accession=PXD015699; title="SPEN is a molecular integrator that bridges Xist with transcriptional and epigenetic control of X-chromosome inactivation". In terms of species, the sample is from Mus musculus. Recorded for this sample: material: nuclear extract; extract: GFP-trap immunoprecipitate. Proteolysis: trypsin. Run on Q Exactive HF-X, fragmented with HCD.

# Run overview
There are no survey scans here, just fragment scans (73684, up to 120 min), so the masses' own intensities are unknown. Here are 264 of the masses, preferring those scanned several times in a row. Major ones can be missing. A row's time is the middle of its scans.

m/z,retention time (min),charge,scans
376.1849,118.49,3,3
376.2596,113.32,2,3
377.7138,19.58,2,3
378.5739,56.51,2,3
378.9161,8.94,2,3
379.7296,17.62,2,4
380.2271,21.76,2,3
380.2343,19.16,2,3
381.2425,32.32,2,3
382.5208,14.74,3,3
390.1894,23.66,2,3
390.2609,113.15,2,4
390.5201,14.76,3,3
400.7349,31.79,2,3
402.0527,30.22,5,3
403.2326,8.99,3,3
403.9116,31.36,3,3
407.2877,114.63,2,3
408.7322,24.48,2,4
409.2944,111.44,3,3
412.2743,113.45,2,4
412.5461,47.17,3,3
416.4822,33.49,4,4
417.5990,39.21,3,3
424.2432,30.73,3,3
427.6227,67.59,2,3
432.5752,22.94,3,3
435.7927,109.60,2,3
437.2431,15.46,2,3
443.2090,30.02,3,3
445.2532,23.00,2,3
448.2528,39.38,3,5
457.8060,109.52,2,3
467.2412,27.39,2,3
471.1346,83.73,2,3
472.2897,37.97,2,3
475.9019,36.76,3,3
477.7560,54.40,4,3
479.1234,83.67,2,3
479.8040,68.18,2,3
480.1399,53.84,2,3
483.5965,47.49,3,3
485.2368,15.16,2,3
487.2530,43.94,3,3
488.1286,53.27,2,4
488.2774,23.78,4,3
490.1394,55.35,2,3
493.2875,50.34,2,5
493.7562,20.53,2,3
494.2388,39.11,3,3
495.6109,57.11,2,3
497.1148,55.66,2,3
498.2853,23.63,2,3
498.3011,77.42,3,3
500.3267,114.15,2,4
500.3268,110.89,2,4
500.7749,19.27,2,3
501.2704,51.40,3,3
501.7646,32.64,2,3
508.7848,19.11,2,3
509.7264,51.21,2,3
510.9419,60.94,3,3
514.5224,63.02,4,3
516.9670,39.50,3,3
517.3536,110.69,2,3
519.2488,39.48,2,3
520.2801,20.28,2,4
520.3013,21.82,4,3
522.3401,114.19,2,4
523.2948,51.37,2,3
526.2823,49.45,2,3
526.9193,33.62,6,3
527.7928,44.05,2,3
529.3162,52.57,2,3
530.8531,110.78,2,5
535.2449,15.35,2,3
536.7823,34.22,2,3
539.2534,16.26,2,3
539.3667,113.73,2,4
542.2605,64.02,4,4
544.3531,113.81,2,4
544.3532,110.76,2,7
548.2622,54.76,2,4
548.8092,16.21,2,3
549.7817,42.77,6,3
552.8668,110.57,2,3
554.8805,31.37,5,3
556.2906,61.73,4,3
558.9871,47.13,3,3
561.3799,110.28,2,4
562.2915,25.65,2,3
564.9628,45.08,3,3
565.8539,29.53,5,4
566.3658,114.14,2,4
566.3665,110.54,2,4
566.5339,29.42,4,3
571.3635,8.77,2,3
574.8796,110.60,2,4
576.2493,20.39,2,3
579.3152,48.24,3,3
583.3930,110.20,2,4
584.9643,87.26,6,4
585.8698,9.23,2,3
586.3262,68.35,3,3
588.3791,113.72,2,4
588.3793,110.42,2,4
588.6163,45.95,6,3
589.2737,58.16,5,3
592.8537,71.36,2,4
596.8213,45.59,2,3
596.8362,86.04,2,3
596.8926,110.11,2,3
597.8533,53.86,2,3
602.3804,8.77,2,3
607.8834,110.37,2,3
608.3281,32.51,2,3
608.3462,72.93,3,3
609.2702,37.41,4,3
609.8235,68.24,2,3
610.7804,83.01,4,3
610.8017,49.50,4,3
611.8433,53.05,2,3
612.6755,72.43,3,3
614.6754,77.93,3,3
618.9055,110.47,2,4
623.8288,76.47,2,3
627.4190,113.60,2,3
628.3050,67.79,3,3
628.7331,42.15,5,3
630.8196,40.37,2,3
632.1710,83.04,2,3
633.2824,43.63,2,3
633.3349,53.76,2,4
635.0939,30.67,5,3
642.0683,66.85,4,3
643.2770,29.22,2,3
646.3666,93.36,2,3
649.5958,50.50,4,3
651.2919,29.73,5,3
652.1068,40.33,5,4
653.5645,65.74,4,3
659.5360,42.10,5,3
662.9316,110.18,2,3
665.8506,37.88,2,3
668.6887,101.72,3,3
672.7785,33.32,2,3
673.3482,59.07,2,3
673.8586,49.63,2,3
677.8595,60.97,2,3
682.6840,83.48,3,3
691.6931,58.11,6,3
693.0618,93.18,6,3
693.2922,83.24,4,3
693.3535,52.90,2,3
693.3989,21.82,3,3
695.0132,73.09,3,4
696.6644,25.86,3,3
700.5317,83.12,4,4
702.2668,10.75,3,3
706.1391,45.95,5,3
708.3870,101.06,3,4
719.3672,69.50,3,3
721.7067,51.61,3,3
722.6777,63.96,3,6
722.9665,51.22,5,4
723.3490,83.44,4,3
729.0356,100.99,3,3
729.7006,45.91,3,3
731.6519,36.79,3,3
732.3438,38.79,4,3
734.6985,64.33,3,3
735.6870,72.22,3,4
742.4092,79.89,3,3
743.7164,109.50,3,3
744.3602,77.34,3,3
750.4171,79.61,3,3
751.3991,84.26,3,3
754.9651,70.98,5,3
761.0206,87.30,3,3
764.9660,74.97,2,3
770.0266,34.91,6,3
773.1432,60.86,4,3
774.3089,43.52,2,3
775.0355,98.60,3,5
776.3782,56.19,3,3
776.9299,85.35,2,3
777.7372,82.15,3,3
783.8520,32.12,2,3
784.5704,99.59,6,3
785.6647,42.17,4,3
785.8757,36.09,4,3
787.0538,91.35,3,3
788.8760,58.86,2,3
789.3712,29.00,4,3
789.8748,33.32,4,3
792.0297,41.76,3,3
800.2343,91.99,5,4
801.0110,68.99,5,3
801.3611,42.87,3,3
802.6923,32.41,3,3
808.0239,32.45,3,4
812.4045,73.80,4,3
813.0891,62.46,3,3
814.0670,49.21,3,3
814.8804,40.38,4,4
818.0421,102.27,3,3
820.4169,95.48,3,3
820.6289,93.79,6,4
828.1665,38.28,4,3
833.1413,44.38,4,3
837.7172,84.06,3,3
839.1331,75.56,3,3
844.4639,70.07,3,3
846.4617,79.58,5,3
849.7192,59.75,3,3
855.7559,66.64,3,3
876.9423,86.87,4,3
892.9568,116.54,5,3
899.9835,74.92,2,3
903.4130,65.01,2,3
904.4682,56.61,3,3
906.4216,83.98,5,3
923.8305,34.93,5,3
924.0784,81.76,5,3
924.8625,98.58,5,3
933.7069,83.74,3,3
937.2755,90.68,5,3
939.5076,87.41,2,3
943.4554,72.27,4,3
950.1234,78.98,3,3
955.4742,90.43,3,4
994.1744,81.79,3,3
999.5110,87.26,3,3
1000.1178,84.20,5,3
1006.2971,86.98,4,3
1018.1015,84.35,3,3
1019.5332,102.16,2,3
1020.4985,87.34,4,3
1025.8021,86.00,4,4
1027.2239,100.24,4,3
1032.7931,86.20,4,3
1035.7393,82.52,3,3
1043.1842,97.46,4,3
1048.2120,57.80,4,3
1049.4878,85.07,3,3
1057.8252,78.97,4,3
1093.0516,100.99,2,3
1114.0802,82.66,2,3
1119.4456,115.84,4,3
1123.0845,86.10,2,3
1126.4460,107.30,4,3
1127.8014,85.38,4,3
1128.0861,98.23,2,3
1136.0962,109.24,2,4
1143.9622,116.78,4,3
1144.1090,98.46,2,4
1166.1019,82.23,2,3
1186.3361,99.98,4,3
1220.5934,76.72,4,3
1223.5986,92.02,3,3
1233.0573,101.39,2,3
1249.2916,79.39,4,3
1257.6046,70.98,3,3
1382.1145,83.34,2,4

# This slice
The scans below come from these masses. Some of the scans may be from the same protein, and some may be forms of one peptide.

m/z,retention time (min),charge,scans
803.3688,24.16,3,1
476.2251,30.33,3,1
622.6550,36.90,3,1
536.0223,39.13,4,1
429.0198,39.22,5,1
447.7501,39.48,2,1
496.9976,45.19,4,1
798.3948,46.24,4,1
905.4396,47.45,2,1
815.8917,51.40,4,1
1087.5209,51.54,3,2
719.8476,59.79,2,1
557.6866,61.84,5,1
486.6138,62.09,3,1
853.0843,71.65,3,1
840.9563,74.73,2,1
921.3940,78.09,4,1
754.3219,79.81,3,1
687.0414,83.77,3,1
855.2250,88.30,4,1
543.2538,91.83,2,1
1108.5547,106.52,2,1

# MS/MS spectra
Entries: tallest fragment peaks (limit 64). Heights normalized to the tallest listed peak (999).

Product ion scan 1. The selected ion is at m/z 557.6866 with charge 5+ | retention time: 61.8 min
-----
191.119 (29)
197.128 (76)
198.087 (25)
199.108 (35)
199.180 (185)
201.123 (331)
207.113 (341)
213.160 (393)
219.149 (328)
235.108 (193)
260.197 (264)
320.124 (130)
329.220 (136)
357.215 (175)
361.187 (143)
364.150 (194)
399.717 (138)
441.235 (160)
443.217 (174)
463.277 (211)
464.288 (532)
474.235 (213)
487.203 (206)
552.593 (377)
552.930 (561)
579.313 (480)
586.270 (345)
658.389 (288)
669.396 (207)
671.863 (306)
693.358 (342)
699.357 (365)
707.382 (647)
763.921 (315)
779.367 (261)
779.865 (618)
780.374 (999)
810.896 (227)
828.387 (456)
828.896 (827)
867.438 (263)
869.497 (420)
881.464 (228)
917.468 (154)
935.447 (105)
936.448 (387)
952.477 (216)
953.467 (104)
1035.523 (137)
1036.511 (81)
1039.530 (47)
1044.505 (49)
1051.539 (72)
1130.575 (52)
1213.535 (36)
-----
Possible identities: {"VKDMVSFEVPDHHVLVTASNDGFIK": "90%"}
Source protein: p21-activated protein kinase-interacting protein 1 (Pak1ip1, Q9DCE5)
Identified fragments:
260.197  y2
320.124  DGF internal
364.150  SFE internal
464.288  y4
474.235  b4
487.203  PDHH internal
579.313  y5
586.270  PDHHV internal
693.358  y6
699.357  PDHHVL internal
810.896  b14^2
867.438  b15^2
935.447  y9-NH3
936.448  b8
952.477  y9
1035.523  b9
1051.539  y10

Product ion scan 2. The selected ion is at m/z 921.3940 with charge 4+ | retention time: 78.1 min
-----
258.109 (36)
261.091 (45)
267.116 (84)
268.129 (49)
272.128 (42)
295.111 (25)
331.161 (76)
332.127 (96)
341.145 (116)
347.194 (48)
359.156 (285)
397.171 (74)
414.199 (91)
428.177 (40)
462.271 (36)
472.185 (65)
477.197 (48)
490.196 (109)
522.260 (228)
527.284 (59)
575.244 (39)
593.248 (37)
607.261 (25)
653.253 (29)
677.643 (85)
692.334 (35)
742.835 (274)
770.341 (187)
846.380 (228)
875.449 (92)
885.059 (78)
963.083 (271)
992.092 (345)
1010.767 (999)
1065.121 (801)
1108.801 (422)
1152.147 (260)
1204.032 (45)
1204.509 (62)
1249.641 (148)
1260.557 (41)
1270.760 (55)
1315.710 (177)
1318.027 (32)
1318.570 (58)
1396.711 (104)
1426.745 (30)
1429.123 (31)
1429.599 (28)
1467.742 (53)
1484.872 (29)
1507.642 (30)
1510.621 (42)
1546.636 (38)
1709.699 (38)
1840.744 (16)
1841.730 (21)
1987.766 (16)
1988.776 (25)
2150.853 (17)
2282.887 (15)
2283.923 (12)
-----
Possible identities: {"SAAEMYGSSFDLDYDFQRDYYDRMYSYPAR": "90%"}
Source protein: a variant or close relative of Heterogeneous nuclear ribonucleoproteins C1/C2 (Hnrnpc, Q9Z204)
Identified fragments:
261.091  EM internal
267.116  MY-CO internal
295.111  MY internal
331.161  a4
332.127  AEM internal
341.145  b4-H2O
359.156  b4
472.185  b5-H2O
490.196  b5
522.260  y8^2
653.253  b6
677.643  y15^3
742.835  y11^2
770.341  y17^3
846.380  y19^3
1010.767  y24^3
1065.121  y25^3
1108.801  y26^3
1260.557  y19-NH3^2
Probable second peptide in the scan: STGEAFVQFASQEIAEK (2+, m/z 921.45): y3 347.194, y8 875.449, y11 1249.641, y12 1396.711, y13 1467.742

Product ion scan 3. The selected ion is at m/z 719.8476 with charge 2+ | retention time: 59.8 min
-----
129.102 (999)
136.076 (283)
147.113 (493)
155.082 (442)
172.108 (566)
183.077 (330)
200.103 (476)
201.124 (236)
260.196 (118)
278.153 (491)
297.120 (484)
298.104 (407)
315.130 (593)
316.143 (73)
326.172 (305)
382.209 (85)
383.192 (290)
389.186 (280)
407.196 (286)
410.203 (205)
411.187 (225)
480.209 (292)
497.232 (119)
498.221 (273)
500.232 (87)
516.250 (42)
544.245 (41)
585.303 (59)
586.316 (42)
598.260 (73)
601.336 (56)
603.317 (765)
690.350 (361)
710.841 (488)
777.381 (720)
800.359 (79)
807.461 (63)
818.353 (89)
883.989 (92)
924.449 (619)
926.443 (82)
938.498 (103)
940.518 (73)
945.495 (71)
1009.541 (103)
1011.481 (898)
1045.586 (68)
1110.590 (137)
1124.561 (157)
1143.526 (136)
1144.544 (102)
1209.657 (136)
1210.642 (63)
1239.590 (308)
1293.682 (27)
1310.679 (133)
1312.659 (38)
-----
Possible identities: {"QADLSFSSPVEMK": "99%"}
Source protein: Heterogeneous nuclear ribonucleoproteins C1/C2 (Hnrnpc, Q9Z204)
Identified fragments:
129.102  y1-H2O
147.113  y1
172.108  a2
183.077  b2-NH3
200.103  b2
201.124  LS internal
278.153  y2
297.120  b3-H2O
298.104  b3-NH3
315.130  b3
326.172  PVE internal
389.186  y3-H2O
407.196  y3
410.203  b4-H2O
411.187  b4-NH3
497.232  b5-H2O
498.221  b5-NH3
585.303  y5-H2O
603.317  y5
690.350  y6
710.841  precursor-H2O^2
777.381  y7
924.449  y8
1011.481  y9
1124.561  y10
1143.526  b11-H2O
1239.590  y11
Probable second peptide in the scan: KTVTAMDVVYALK (2+, m/z 719.90): y2 260.196, y7 807.461, y8 938.498, y9 1009.541, y10 1110.590, y11 1209.657

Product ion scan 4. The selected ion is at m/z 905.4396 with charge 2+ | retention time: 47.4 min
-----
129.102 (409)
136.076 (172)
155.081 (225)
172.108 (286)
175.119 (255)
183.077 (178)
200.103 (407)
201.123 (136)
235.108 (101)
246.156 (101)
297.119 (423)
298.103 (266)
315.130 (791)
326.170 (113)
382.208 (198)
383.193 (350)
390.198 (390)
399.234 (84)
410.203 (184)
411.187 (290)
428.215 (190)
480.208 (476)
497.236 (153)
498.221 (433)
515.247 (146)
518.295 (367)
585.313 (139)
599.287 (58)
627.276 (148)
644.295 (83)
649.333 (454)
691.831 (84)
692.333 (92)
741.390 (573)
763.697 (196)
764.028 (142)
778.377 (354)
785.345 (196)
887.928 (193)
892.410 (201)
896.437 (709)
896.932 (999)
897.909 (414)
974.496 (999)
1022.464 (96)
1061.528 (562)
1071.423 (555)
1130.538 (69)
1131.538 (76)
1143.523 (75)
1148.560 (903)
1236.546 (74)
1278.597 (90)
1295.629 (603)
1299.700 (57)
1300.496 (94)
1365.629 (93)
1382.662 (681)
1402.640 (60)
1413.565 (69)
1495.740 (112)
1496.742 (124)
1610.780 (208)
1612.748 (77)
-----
Compared with scan 3, the neutral mass is about 371.18 Da heavier. Shared peaks include that scan's b2 and b3. Shifted by that mass: scan 3's y1 to 518.295 (y4 here), y2 to 649.333 (y5 here), y3 to 778.377 (y6 here), y5 to 974.496 (y8 here), y6 to 1061.528 (y9 here).
Possible identities: {"QADLSFSSPVEMKNEK": "99%"}
Source protein: Heterogeneous nuclear ribonucleoproteins C1/C2 (Hnrnpc, Q9Z204)
Identified fragments:
129.102  y1-H2O
172.108  a2
183.077  b2-NH3
200.103  b2
201.123  LS internal
235.108  SF internal
297.119  b3-H2O
298.103  b3-NH3
315.130  b3
326.170  PVE internal
390.198  y3
410.203  b4-H2O
411.187  b4-NH3
428.215  b4
497.236  b5-H2O
498.221  b5-NH3
515.247  b5
518.295  y4
649.333  y5
691.831  y12^2
692.333  y12^2 iso1
778.377  y6
896.437  precursor-H2O^2
896.932  precursor-NH3^2
974.496  y8
1061.528  y9
1131.538  y10-NH3
1143.523  b11-H2O
1148.560  y10
1278.597  y11-NH3
1295.629  y11
1365.629  y12-NH3
1382.662  y12
1495.740  y13
1496.742  y13 iso1
1610.780  y14

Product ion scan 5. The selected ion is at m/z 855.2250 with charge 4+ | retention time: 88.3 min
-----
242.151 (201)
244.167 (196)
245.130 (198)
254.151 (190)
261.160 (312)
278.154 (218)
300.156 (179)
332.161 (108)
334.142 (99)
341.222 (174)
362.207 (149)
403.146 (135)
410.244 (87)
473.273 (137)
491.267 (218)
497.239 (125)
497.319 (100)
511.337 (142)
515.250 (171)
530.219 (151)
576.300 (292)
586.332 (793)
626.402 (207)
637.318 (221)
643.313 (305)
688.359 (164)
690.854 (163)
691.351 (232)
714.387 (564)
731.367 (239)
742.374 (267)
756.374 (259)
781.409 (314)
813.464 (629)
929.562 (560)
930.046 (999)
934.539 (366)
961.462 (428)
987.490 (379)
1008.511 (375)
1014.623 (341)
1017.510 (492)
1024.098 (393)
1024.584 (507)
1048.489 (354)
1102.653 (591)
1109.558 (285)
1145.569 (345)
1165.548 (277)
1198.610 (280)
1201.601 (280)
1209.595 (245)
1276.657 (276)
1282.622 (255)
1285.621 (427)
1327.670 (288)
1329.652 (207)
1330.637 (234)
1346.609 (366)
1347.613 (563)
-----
Possible identities: {"AYKQDDDLDKVVAVVAALTTAKPEHLPLLQR": "60%"}
Source protein: Regulator of telomere elongation helicase 1 (Rtel1, Q0VGM9), if the peptide is right
Identified fragments:
491.267  b4
511.337  y4-H2O
626.402  y5
637.318  b11-H2O^2
731.367  b13^2
929.562  y17^2
1014.623  y19^2
1102.653  y9

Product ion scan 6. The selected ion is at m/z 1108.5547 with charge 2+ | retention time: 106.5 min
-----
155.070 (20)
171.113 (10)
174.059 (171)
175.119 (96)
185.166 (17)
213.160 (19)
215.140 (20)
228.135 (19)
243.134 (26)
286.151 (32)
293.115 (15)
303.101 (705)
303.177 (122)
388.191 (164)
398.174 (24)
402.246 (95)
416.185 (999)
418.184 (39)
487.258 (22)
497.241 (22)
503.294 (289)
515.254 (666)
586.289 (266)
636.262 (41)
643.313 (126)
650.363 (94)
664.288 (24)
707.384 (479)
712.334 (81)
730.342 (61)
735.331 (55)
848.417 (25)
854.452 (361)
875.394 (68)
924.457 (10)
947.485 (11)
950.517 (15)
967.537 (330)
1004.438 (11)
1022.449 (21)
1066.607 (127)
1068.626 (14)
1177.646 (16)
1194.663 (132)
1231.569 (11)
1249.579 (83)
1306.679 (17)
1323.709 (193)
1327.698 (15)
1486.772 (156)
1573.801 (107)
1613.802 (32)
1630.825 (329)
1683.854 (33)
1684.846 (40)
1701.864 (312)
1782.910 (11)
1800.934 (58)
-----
Possible identities: {"(ac)-MELVAGSYEQVLFGFTVQR": "99%"}
Source protein: p21-activated protein kinase-interacting protein 1 (Pak1ip1, Q9DCE5)
Identified fragments:
171.113  VA internal
174.059  b1
175.119  y1
185.166  LV-CO internal
213.160  LV internal
215.140  EL-CO internal
228.135  QV internal
243.134  EL internal
286.151  y2-NH3
293.115  YE internal
303.101  b2
303.177  y2
388.191  a3
398.174  b3-H2O
402.246  y3
416.185  b3
487.258  a4
497.241  b4-H2O
503.294  y4
515.254  b4
586.289  b5
643.313  b6
650.363  y5
707.384  y6
712.334  b7-H2O
730.342  b7
854.452  y7
875.394  b8-H2O
950.517  y8-NH3
967.537  y8
1004.438  b9-H2O
1022.449  b9
1066.607  y9
1177.646  y10-NH3
1194.663  y10
1231.569  b11-H2O
1249.579  b11
1306.679  y11-NH3
1323.709  y11
1486.772  y12
1573.801  y13
1613.802  y14-NH3
1630.825  y14
1683.854  y15-H2O
1684.846  y15-NH3
1701.864  y15
1782.910  y16-H2O
1800.934  y16

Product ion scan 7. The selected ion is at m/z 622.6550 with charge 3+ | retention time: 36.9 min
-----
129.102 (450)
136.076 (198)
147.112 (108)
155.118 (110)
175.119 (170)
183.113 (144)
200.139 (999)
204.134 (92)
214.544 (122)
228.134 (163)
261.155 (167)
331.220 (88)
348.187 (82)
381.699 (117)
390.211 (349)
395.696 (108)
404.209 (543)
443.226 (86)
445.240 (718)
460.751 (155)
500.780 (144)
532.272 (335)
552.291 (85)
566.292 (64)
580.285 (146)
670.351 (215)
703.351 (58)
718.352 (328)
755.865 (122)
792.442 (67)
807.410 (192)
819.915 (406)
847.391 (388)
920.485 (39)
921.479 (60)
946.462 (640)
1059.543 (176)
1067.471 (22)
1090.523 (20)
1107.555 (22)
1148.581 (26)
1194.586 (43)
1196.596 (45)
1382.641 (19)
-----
Possible identities: {"NIKENAHIVEWSPSGGK": "99%"}
Source protein: p21-activated protein kinase-interacting protein 1 (Pak1ip1, Q9DCE5)
Identified fragments:
129.102  y1-H2O
147.112  y1
200.139  a2
204.134  y2
228.134  b2
261.155  y3
348.187  y4
395.696  b7-NH3^2
404.209  b7^2
443.226  KENA internal
445.240  y5
460.751  b8^2
532.272  y6
566.292  b10-NH3^2
670.351  b6
718.352  y7
755.865  y14^2
807.410  b7
819.915  y15^2
847.391  y8
920.485  b8
946.462  y9
1059.543  y10
1196.596  y11

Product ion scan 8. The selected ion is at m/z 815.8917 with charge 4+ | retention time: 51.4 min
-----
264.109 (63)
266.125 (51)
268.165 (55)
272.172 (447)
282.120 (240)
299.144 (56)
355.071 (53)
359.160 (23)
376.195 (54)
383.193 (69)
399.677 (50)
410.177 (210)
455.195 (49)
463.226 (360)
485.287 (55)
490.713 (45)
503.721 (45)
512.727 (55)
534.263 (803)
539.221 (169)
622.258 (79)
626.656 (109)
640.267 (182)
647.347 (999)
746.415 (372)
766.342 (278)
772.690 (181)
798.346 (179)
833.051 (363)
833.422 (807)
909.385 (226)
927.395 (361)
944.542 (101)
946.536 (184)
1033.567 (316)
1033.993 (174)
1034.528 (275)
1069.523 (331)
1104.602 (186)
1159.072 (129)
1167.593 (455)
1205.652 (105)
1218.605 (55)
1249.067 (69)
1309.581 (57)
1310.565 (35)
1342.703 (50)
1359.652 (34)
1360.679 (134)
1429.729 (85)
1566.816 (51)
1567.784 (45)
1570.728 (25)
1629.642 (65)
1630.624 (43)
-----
Possible identities: {"SGHQETWTPVADFTHHSHTASLSVLASNSR": "99%"}
Source protein: p21-activated protein kinase-interacting protein 1 (Pak1ip1, Q9DCE5)
Identified fragments:
264.109  b3-H2O
266.125  HQ internal
268.165  PVA internal
282.120  b3
376.195  y3
383.193  PVAD internal
410.177  b4
455.195  b8-H2O^2
463.226  y4
503.721  b9-H2O^2
512.727  b9^2
534.263  y5
539.221  b5
622.258  b6-H2O
640.267  b6
647.347  y6
746.415  y7
909.385  b8-H2O
927.395  b8
946.536  y9
1033.567  y10
1033.993  y19^2
1069.523  y20^2
1104.602  y11
1159.072  y22-NH3^2
1167.593  y22^2
1205.652  y12
1249.067  b23-H2O^2
1309.581  b12
1342.703  y13
1429.729  y14
1566.816  y15

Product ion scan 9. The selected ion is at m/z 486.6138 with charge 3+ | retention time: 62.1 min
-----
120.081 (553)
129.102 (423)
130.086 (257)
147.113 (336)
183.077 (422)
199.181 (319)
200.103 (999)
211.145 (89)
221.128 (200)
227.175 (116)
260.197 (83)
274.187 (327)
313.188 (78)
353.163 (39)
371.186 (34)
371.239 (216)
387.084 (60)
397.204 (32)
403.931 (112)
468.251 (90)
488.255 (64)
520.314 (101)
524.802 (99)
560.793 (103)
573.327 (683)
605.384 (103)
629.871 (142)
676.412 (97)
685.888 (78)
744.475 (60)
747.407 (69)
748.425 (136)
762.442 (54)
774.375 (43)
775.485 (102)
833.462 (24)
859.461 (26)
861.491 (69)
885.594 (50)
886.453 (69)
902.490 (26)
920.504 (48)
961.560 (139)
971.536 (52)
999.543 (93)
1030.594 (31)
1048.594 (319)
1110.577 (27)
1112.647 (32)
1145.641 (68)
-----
Possible identities: {"AQLPSWVRPYLK": "99%"}
Source protein: Regulator of telomere elongation helicase 1 (Rtel1, Q0VGM9)
Identified fragments:
129.102  y1-H2O
130.086  y1-NH3
147.113  y1
183.077  b2-NH3
200.103  b2
211.145  LP internal
260.197  y2
313.188  b3
520.314  y4
524.802  y8^2
573.327  y9^2
629.871  y10^2
676.412  y5
775.485  y6
920.504  b8-H2O
961.560  y7
1030.594  y8-H2O
1048.594  y8
1145.641  y9

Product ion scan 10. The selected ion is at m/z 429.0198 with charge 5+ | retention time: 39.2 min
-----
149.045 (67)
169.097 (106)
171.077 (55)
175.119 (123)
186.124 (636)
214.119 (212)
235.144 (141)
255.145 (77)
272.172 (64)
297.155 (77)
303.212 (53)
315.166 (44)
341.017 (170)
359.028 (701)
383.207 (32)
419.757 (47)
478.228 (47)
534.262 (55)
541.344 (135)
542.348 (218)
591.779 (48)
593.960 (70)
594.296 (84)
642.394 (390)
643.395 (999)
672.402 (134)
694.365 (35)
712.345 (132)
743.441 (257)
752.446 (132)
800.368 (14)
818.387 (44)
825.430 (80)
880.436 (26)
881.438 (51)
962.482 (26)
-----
Possible identities: {"YVVSGSKDETIHIYDMKR": "90%"}
Source protein: p21-activated protein kinase-interacting protein 1 (Pak1ip1, Q9DCE5)
Identified fragments:
175.119  y1
235.144  a2
303.212  y2
593.960  y15^3
594.296  y15^3 iso1
712.345  y5
825.430  y6
881.438  y15-H2O^2
962.482  y7

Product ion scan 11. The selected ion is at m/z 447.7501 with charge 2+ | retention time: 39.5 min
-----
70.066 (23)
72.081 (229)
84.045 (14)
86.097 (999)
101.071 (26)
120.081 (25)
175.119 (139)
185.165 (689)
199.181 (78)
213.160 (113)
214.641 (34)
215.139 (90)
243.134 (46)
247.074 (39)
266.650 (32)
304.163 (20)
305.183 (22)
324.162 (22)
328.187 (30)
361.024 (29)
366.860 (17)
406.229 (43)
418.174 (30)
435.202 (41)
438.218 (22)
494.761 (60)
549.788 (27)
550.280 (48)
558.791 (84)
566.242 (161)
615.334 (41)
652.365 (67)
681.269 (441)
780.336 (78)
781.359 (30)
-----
Possible identities: {"IEFVTGTK": "25%"}
Source protein: SAP30-binding protein (Sap30bp, Q02614), if the peptide is right
Identified fragments:
72.081  imm(V)
84.045  imm(E-H2O)
86.097  imm(L/I)
120.081  imm(F)
215.139  a2
243.134  b2
305.183  y3
406.229  y4
652.365  y6
Probable second peptide in the scan: LVDMMER (2+, m/z 447.22): y1 175.119, b2 213.160, y2 304.163, b3 328.187, y3 435.202, y4 566.242, y5 681.269, y6 780.336

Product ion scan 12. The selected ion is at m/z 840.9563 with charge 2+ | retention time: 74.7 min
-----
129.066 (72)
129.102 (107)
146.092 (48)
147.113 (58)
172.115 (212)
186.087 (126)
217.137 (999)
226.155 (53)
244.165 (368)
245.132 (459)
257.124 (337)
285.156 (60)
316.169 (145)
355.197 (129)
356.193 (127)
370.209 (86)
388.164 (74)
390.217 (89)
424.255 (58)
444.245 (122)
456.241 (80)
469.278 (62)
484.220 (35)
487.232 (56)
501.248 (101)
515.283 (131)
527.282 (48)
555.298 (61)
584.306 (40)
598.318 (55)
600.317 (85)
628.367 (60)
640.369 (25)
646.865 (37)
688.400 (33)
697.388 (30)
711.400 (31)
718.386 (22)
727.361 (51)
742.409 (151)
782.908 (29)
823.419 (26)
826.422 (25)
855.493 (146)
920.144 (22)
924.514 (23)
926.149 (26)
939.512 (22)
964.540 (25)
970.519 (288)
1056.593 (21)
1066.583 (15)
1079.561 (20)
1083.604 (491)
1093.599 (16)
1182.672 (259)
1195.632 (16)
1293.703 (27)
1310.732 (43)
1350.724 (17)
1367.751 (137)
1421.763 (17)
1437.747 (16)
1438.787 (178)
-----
Possible identities: no peptide assigned

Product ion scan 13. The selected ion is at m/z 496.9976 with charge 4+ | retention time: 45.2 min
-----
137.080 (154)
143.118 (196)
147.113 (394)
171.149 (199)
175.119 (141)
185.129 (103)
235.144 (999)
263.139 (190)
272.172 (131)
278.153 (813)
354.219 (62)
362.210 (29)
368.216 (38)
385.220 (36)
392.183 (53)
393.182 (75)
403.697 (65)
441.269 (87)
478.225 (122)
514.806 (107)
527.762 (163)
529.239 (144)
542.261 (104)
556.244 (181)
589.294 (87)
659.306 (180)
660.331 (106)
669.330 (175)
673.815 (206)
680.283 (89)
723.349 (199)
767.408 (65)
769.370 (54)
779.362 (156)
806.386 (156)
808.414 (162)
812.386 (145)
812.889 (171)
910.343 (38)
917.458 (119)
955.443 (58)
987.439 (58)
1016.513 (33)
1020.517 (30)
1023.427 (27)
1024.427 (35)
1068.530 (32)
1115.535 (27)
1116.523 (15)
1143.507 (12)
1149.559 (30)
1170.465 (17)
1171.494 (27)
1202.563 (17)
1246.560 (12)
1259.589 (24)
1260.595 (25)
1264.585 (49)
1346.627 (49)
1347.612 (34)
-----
Relative to scan 10, the neutral mass is about 156.10 Da lighter. Shifted by that mass: that scan's y2 to 147.113 (y1 here), y5 to 556.244 (y4 here), y6 to 669.330 (y5 here), y7 to 806.386 (y6 here).
Possible identities: {"YVVSGSKDETIHIYDMK": "99%"}
Source protein: p21-activated protein kinase-interacting protein 1 (Pak1ip1, Q9DCE5)
Identified fragments:
147.113  y1
235.144  a2
263.139  b2
278.153  y2
362.210  b3
392.183  IYD internal
393.182  y3
403.697  y6^2
529.239  HIYD internal
556.244  y4
669.330  y5
806.386  y6
812.386  y14^2
812.889  y14^2 iso1
1020.517  y8
1149.559  y9
1264.585  y10

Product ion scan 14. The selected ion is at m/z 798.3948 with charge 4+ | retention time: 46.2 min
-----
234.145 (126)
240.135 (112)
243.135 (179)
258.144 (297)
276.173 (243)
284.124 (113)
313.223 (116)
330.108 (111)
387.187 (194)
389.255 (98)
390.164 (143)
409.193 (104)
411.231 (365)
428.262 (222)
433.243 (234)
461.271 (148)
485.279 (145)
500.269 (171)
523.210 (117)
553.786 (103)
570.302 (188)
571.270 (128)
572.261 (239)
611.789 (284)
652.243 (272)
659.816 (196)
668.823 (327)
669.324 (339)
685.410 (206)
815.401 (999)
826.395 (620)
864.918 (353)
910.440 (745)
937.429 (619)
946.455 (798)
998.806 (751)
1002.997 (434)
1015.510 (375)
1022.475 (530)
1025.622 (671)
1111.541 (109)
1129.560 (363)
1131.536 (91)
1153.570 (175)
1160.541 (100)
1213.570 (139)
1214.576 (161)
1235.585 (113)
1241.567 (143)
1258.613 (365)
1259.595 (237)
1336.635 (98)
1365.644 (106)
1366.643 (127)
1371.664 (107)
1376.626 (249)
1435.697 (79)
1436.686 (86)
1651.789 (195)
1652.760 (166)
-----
Possible identities: {"FKLEDRTSEETVTDPALENTVSSAHSAQK": "99%"}
Source protein: Biorientation of chromosomes in cell division protein 1-like 1 (Bod1l, E9Q6J5)
Identified fragments:
258.144  y2-NH3
276.173  b2
284.124  DPA internal
389.255  b3
433.243  y4
553.786  b9^2
570.302  y5
659.816  b11-H2O^2
668.823  b11^2
669.324  b11^2 iso1
815.401  y8
826.395  b14^2
910.440  b16^2
1015.510  y10
1111.541  y11-H2O
1129.560  y11
1235.585  b10
1241.567  y12-NH3
1258.613  y12
1336.635  b11
1371.664  y13
1435.697  b12
1651.789  b14

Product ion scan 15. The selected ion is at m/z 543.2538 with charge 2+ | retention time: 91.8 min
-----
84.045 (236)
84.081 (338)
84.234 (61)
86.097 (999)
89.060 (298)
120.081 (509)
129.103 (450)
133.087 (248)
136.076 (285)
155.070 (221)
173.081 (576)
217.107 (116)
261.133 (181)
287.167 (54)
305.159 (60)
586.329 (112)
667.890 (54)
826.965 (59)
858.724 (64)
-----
Possible identities: not identified

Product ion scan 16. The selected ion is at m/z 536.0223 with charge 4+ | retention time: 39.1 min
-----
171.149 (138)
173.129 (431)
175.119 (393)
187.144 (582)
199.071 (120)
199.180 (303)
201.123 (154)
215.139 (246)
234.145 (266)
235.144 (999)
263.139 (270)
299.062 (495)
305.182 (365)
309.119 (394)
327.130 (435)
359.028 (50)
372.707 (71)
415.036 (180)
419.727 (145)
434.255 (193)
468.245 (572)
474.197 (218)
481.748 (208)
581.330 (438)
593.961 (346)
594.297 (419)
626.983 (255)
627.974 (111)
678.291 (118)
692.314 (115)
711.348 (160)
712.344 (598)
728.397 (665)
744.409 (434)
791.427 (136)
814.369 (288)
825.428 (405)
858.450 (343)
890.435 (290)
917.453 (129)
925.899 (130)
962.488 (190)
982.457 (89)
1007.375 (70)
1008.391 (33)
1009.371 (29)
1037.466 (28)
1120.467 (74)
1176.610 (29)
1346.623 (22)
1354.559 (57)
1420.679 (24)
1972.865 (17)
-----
The same neutral mass as scan 10, at another charge and at about the same time. Recurring here: that scan's y1, y5, y6, y7 and y15^3.
Possible identities: {"YVVSGSKDETIHIYDMKR": "99%"}
Source protein: p21-activated protein kinase-interacting protein 1 (Pak1ip1, Q9DCE5)
Identified fragments:
175.119  y1
235.144  a2
263.139  b2
434.255  y3
481.748  y7^2
593.961  y15^3
594.297  y15^3 iso1
626.983  y16^3
712.344  y5
825.428  y6
890.435  y15^2
962.488  y7
1176.610  y9
1420.679  y11

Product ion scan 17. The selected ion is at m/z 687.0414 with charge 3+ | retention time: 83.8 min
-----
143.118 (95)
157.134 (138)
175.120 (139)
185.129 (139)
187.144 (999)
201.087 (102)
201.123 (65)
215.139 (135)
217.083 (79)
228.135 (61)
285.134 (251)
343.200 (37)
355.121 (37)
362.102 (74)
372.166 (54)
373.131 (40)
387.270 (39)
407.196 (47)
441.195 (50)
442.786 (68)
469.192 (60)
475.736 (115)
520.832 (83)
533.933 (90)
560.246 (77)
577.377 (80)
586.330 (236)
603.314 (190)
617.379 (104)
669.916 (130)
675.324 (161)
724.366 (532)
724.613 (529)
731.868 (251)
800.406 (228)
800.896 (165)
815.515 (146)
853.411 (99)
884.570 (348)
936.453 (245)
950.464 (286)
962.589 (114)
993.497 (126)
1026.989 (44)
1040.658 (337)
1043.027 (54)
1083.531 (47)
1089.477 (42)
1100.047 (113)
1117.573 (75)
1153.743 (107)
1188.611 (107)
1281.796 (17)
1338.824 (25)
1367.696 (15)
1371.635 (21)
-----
Possible identities: {"VVPHGLLVFFPSYPVMEK": "90%"}
Source protein: Regulator of telomere elongation helicase 1 (Rtel1, Q0VGM9)
Identified fragments:
407.196  y3
475.736  y8^2
603.314  y5
815.515  b8
853.411  y7
950.464  y8
962.589  b9

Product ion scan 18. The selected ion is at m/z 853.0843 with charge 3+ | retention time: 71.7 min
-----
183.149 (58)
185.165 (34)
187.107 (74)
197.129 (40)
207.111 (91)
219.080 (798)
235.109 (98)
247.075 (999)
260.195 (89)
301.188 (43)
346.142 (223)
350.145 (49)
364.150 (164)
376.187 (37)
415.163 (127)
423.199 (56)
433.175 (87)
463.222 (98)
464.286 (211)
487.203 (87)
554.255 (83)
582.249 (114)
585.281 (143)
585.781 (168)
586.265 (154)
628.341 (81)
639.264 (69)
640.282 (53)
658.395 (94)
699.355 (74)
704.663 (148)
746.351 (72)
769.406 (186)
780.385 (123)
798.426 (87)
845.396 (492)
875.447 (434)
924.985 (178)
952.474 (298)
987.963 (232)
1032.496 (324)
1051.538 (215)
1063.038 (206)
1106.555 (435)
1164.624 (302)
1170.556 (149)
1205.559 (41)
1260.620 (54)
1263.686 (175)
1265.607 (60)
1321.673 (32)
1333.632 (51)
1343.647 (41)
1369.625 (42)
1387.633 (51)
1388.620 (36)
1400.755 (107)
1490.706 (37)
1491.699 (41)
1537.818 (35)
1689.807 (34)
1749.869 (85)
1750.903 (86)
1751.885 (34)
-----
Compared with scan 1, the neutral mass is about 227.17 Da lighter. The peaks in common include scan 1's y2, y4, y9 and y10. Moved by the same mass: that scan's b4 to 247.075 (b2 here).
Possible identities: {"DMVSFEVPDHHVLVTASNDGFIK": "99%"}
Source protein: p21-activated protein kinase-interacting protein 1 (Pak1ip1, Q9DCE5)
Identified fragments:
187.107  VS internal
197.129  VP internal
207.111  SF-CO internal
219.080  a2
235.109  SF internal
247.075  b2
260.195  y2
346.142  b3
350.145  PDH internal
364.150  SFE internal
376.187  FEV internal
415.163  b4-H2O
433.175  b4
464.286  y4
487.203  PDHH internal
699.355  PDHHVL internal
769.406  y14^2
780.385  y7
875.447  y16^2
924.985  y17^2
952.474  y9
1051.538  y10
1063.038  y19^2
1106.555  y20^2
1164.624  y11
1263.686  y12
1400.755  y13
1537.818  y14
1749.869  y16

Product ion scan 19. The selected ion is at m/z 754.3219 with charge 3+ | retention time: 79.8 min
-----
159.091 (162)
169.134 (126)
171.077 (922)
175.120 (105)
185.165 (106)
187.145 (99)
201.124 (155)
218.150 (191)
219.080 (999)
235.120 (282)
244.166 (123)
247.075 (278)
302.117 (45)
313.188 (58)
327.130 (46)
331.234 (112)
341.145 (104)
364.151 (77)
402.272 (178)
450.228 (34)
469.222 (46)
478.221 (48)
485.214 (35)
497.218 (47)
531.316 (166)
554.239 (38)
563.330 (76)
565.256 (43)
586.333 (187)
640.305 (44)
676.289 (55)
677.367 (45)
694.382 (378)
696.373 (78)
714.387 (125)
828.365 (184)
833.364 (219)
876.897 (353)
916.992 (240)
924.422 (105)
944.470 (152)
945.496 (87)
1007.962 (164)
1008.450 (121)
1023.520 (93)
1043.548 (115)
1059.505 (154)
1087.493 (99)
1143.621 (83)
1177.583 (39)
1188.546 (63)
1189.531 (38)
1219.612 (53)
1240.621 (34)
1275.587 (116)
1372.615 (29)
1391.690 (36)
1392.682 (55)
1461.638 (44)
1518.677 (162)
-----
Possible identities: {"DMFDPHGWSEDSYYEALAK": "99%"}
Source protein: SAP30-binding protein (Sap30bp, Q02614)
Identified fragments:
159.091  imm(W)
201.124  y2-NH3
218.150  y2
219.080  a2
235.120  PH internal
247.075  b2
331.234  y3
364.151  YEA internal
402.272  y4
478.221  PHGW internal
497.218  FDPH internal
531.316  y5
565.256  PHGWS internal
694.382  y6
828.365  y14^2
876.897  y15^2
944.470  y8
1007.962  y17^2
1059.505  y9
1188.546  y10
1275.587  y11
1461.638  y12
1518.677  y13

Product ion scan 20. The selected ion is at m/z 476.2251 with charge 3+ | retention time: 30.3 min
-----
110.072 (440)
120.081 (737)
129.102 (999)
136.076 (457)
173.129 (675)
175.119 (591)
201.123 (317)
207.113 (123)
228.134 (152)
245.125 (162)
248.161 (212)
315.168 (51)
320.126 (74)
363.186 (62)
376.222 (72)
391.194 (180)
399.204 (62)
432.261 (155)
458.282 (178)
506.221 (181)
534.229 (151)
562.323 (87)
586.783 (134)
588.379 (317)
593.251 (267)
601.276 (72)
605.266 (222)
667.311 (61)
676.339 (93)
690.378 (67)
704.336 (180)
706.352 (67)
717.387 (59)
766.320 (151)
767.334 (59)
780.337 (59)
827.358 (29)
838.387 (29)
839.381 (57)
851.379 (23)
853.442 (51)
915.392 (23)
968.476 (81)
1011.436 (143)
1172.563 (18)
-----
Possible identities: {"WTKPSSFSDSER": "99%"}
Source protein: LEM domain-containing protein 2 (Lemd2, Q6DVA0)
Identified fragments:
120.081  imm(F)
175.119  y1
391.194  y3
399.204  b3-NH3
506.221  y4
593.251  y5
827.358  y7
1011.436  y9

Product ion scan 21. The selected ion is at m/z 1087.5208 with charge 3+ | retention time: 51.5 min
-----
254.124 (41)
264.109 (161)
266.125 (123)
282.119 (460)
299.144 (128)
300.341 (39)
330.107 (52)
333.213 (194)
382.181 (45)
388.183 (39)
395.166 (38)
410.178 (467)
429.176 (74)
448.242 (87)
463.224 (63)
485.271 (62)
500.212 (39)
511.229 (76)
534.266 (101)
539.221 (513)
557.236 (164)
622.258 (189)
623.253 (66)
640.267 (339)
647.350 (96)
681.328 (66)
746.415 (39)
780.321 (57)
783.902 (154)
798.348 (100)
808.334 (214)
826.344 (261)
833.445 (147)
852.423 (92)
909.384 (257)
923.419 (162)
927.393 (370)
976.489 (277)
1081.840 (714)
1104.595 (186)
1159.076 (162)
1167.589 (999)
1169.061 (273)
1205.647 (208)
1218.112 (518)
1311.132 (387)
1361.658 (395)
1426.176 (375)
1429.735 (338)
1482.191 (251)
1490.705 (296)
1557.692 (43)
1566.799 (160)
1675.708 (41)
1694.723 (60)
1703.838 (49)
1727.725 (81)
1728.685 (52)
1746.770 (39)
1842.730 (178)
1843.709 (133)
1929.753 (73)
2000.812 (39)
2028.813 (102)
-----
Same neutral mass as scan 8, in a different charge state and at about the same time. The peaks in common include that scan's y5, y6, y7, y11, y12, y14, y15 and y22^2.
Possible identities: {"SGHQETWTPVADFTHHSHTASLSVLASNSR": "99%"}
Source protein: p21-activated protein kinase-interacting protein 1 (Pak1ip1, Q9DCE5)
Identified fragments:
254.124  a3
264.109  b3-H2O
266.125  HQ internal
282.119  b3
382.181  a4
395.166  HQE internal
410.178  b4
463.224  y4
534.266  y5
539.221  b5
622.258  b6-H2O
640.267  b6
647.350  y6
746.415  y7
783.902  y15^2
798.348  a7
808.334  b7-H2O
826.344  b7
833.445  y8
852.423  y16^2
909.384  b8-H2O
927.393  b8
976.489  y18^2
1081.840  precursor-NH3^3
1104.595  y11
1159.076  y22-NH3^2
1167.589  y22^2
1205.647  y12
1218.112  y23^2
1311.132  y24^2
1361.658  y25^2
1426.176  y26^2
1429.735  y14
1557.692  b14
1566.799  y15
1703.838  y16

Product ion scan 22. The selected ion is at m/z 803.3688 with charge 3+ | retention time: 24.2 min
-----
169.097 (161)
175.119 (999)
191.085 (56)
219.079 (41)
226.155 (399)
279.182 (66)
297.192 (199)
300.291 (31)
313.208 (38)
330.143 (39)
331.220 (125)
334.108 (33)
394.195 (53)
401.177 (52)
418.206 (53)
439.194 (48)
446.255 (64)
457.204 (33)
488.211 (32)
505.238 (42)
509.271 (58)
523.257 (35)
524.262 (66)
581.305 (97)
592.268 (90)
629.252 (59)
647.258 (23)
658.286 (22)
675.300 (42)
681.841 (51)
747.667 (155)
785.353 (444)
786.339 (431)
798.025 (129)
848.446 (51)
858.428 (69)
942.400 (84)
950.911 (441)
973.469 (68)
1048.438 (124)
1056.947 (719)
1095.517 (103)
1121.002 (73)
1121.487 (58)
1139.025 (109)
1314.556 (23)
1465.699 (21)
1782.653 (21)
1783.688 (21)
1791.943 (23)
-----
Possible identities: {"MSDETELHSSEKGETEESVRK": "90%"}
Source protein: Biorientation of chromosomes in cell division protein 1-like 1 (Bod1l, E9Q6J5)
Identified fragments:
191.085  a2
219.079  b2
334.108  b3
848.446  y7
858.428  y15^2
973.469  y17^2
1095.517  y19^2
1139.025  y20^2
1465.699  y13

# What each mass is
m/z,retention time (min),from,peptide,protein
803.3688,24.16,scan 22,MSDETELHSSEKGETEESVRK,Bod1l
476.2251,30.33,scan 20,WTKPSSFSDSER,Lemd2
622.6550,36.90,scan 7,NIKENAHIVEWSPSGGK,Pak1ip1
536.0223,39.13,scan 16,YVVSGSKDETIHIYDMKR,Pak1ip1
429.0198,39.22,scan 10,YVVSGSKDETIHIYDMKR,Pak1ip1
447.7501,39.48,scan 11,IEFVTGTK (only a guess),"Sap30bp, if the peptide is right"
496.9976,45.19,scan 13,YVVSGSKDETIHIYDMK,Pak1ip1
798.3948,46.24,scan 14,FKLEDRTSEETVTDPALENTVSSAHSAQK,Bod1l
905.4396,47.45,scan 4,QADLSFSSPVEMKNEK,Hnrnpc
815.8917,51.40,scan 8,SGHQETWTPVADFTHHSHTASLSVLASNSR,Pak1ip1
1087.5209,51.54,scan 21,SGHQETWTPVADFTHHSHTASLSVLASNSR,Pak1ip1
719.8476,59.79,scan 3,QADLSFSSPVEMK,Hnrnpc
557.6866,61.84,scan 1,VKDMVSFEVPDHHVLVTASNDGFIK,Pak1ip1
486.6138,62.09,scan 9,AQLPSWVRPYLK,Rtel1
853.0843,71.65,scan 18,DMVSFEVPDHHVLVTASNDGFIK,Pak1ip1
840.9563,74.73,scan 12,unassigned,-
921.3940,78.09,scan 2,SAAEMYGSSFDLDYDFQRDYYDRMYSYPAR,a variant or close relative of Hnrnpc
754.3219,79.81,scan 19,DMFDPHGWSEDSYYEALAK,Sap30bp
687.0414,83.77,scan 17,VVPHGLLVFFPSYPVMEK,Rtel1
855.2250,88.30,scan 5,AYKQDDDLDKVVAVVAALTTAKPEHLPLLQR (uncertain),"Rtel1, if the peptide is right"
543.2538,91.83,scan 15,unassigned,-
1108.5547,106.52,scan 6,(ac)-MELVAGSYEQVLFGFTVQR,Pak1ip1

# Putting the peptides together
- Scans 1, 6, 7, 8, 10, 13, 16, 18 and 21: 7 peptides of p21-activated protein kinase-interacting protein 1 (Pak1ip1, Q9DCE5). These scans cover residues 1-19, 24-71, 162-178 and 248-272 of its 382 residues.
- Scans 2, 3 and 4: 3 peptides of Heterogeneous nuclear ribonucleoproteins C1/C2 (Hnrnpc, Q9Z204) or of its close relatives.
- Scans 9 and 17: 2 peptides of Regulator of telomere elongation helicase 1 (Rtel1, Q0VGM9). These scans cover residues 551-568 and 722-733 of its 1203 residues. Scan 5 may belong here too.
- Scans 14 and 22: 2 peptides of Biorientation of chromosomes in cell division protein 1-like 1 (Bod1l, E9Q6J5). These scans cover residues 749-769 and 952-980 of its 3032 residues.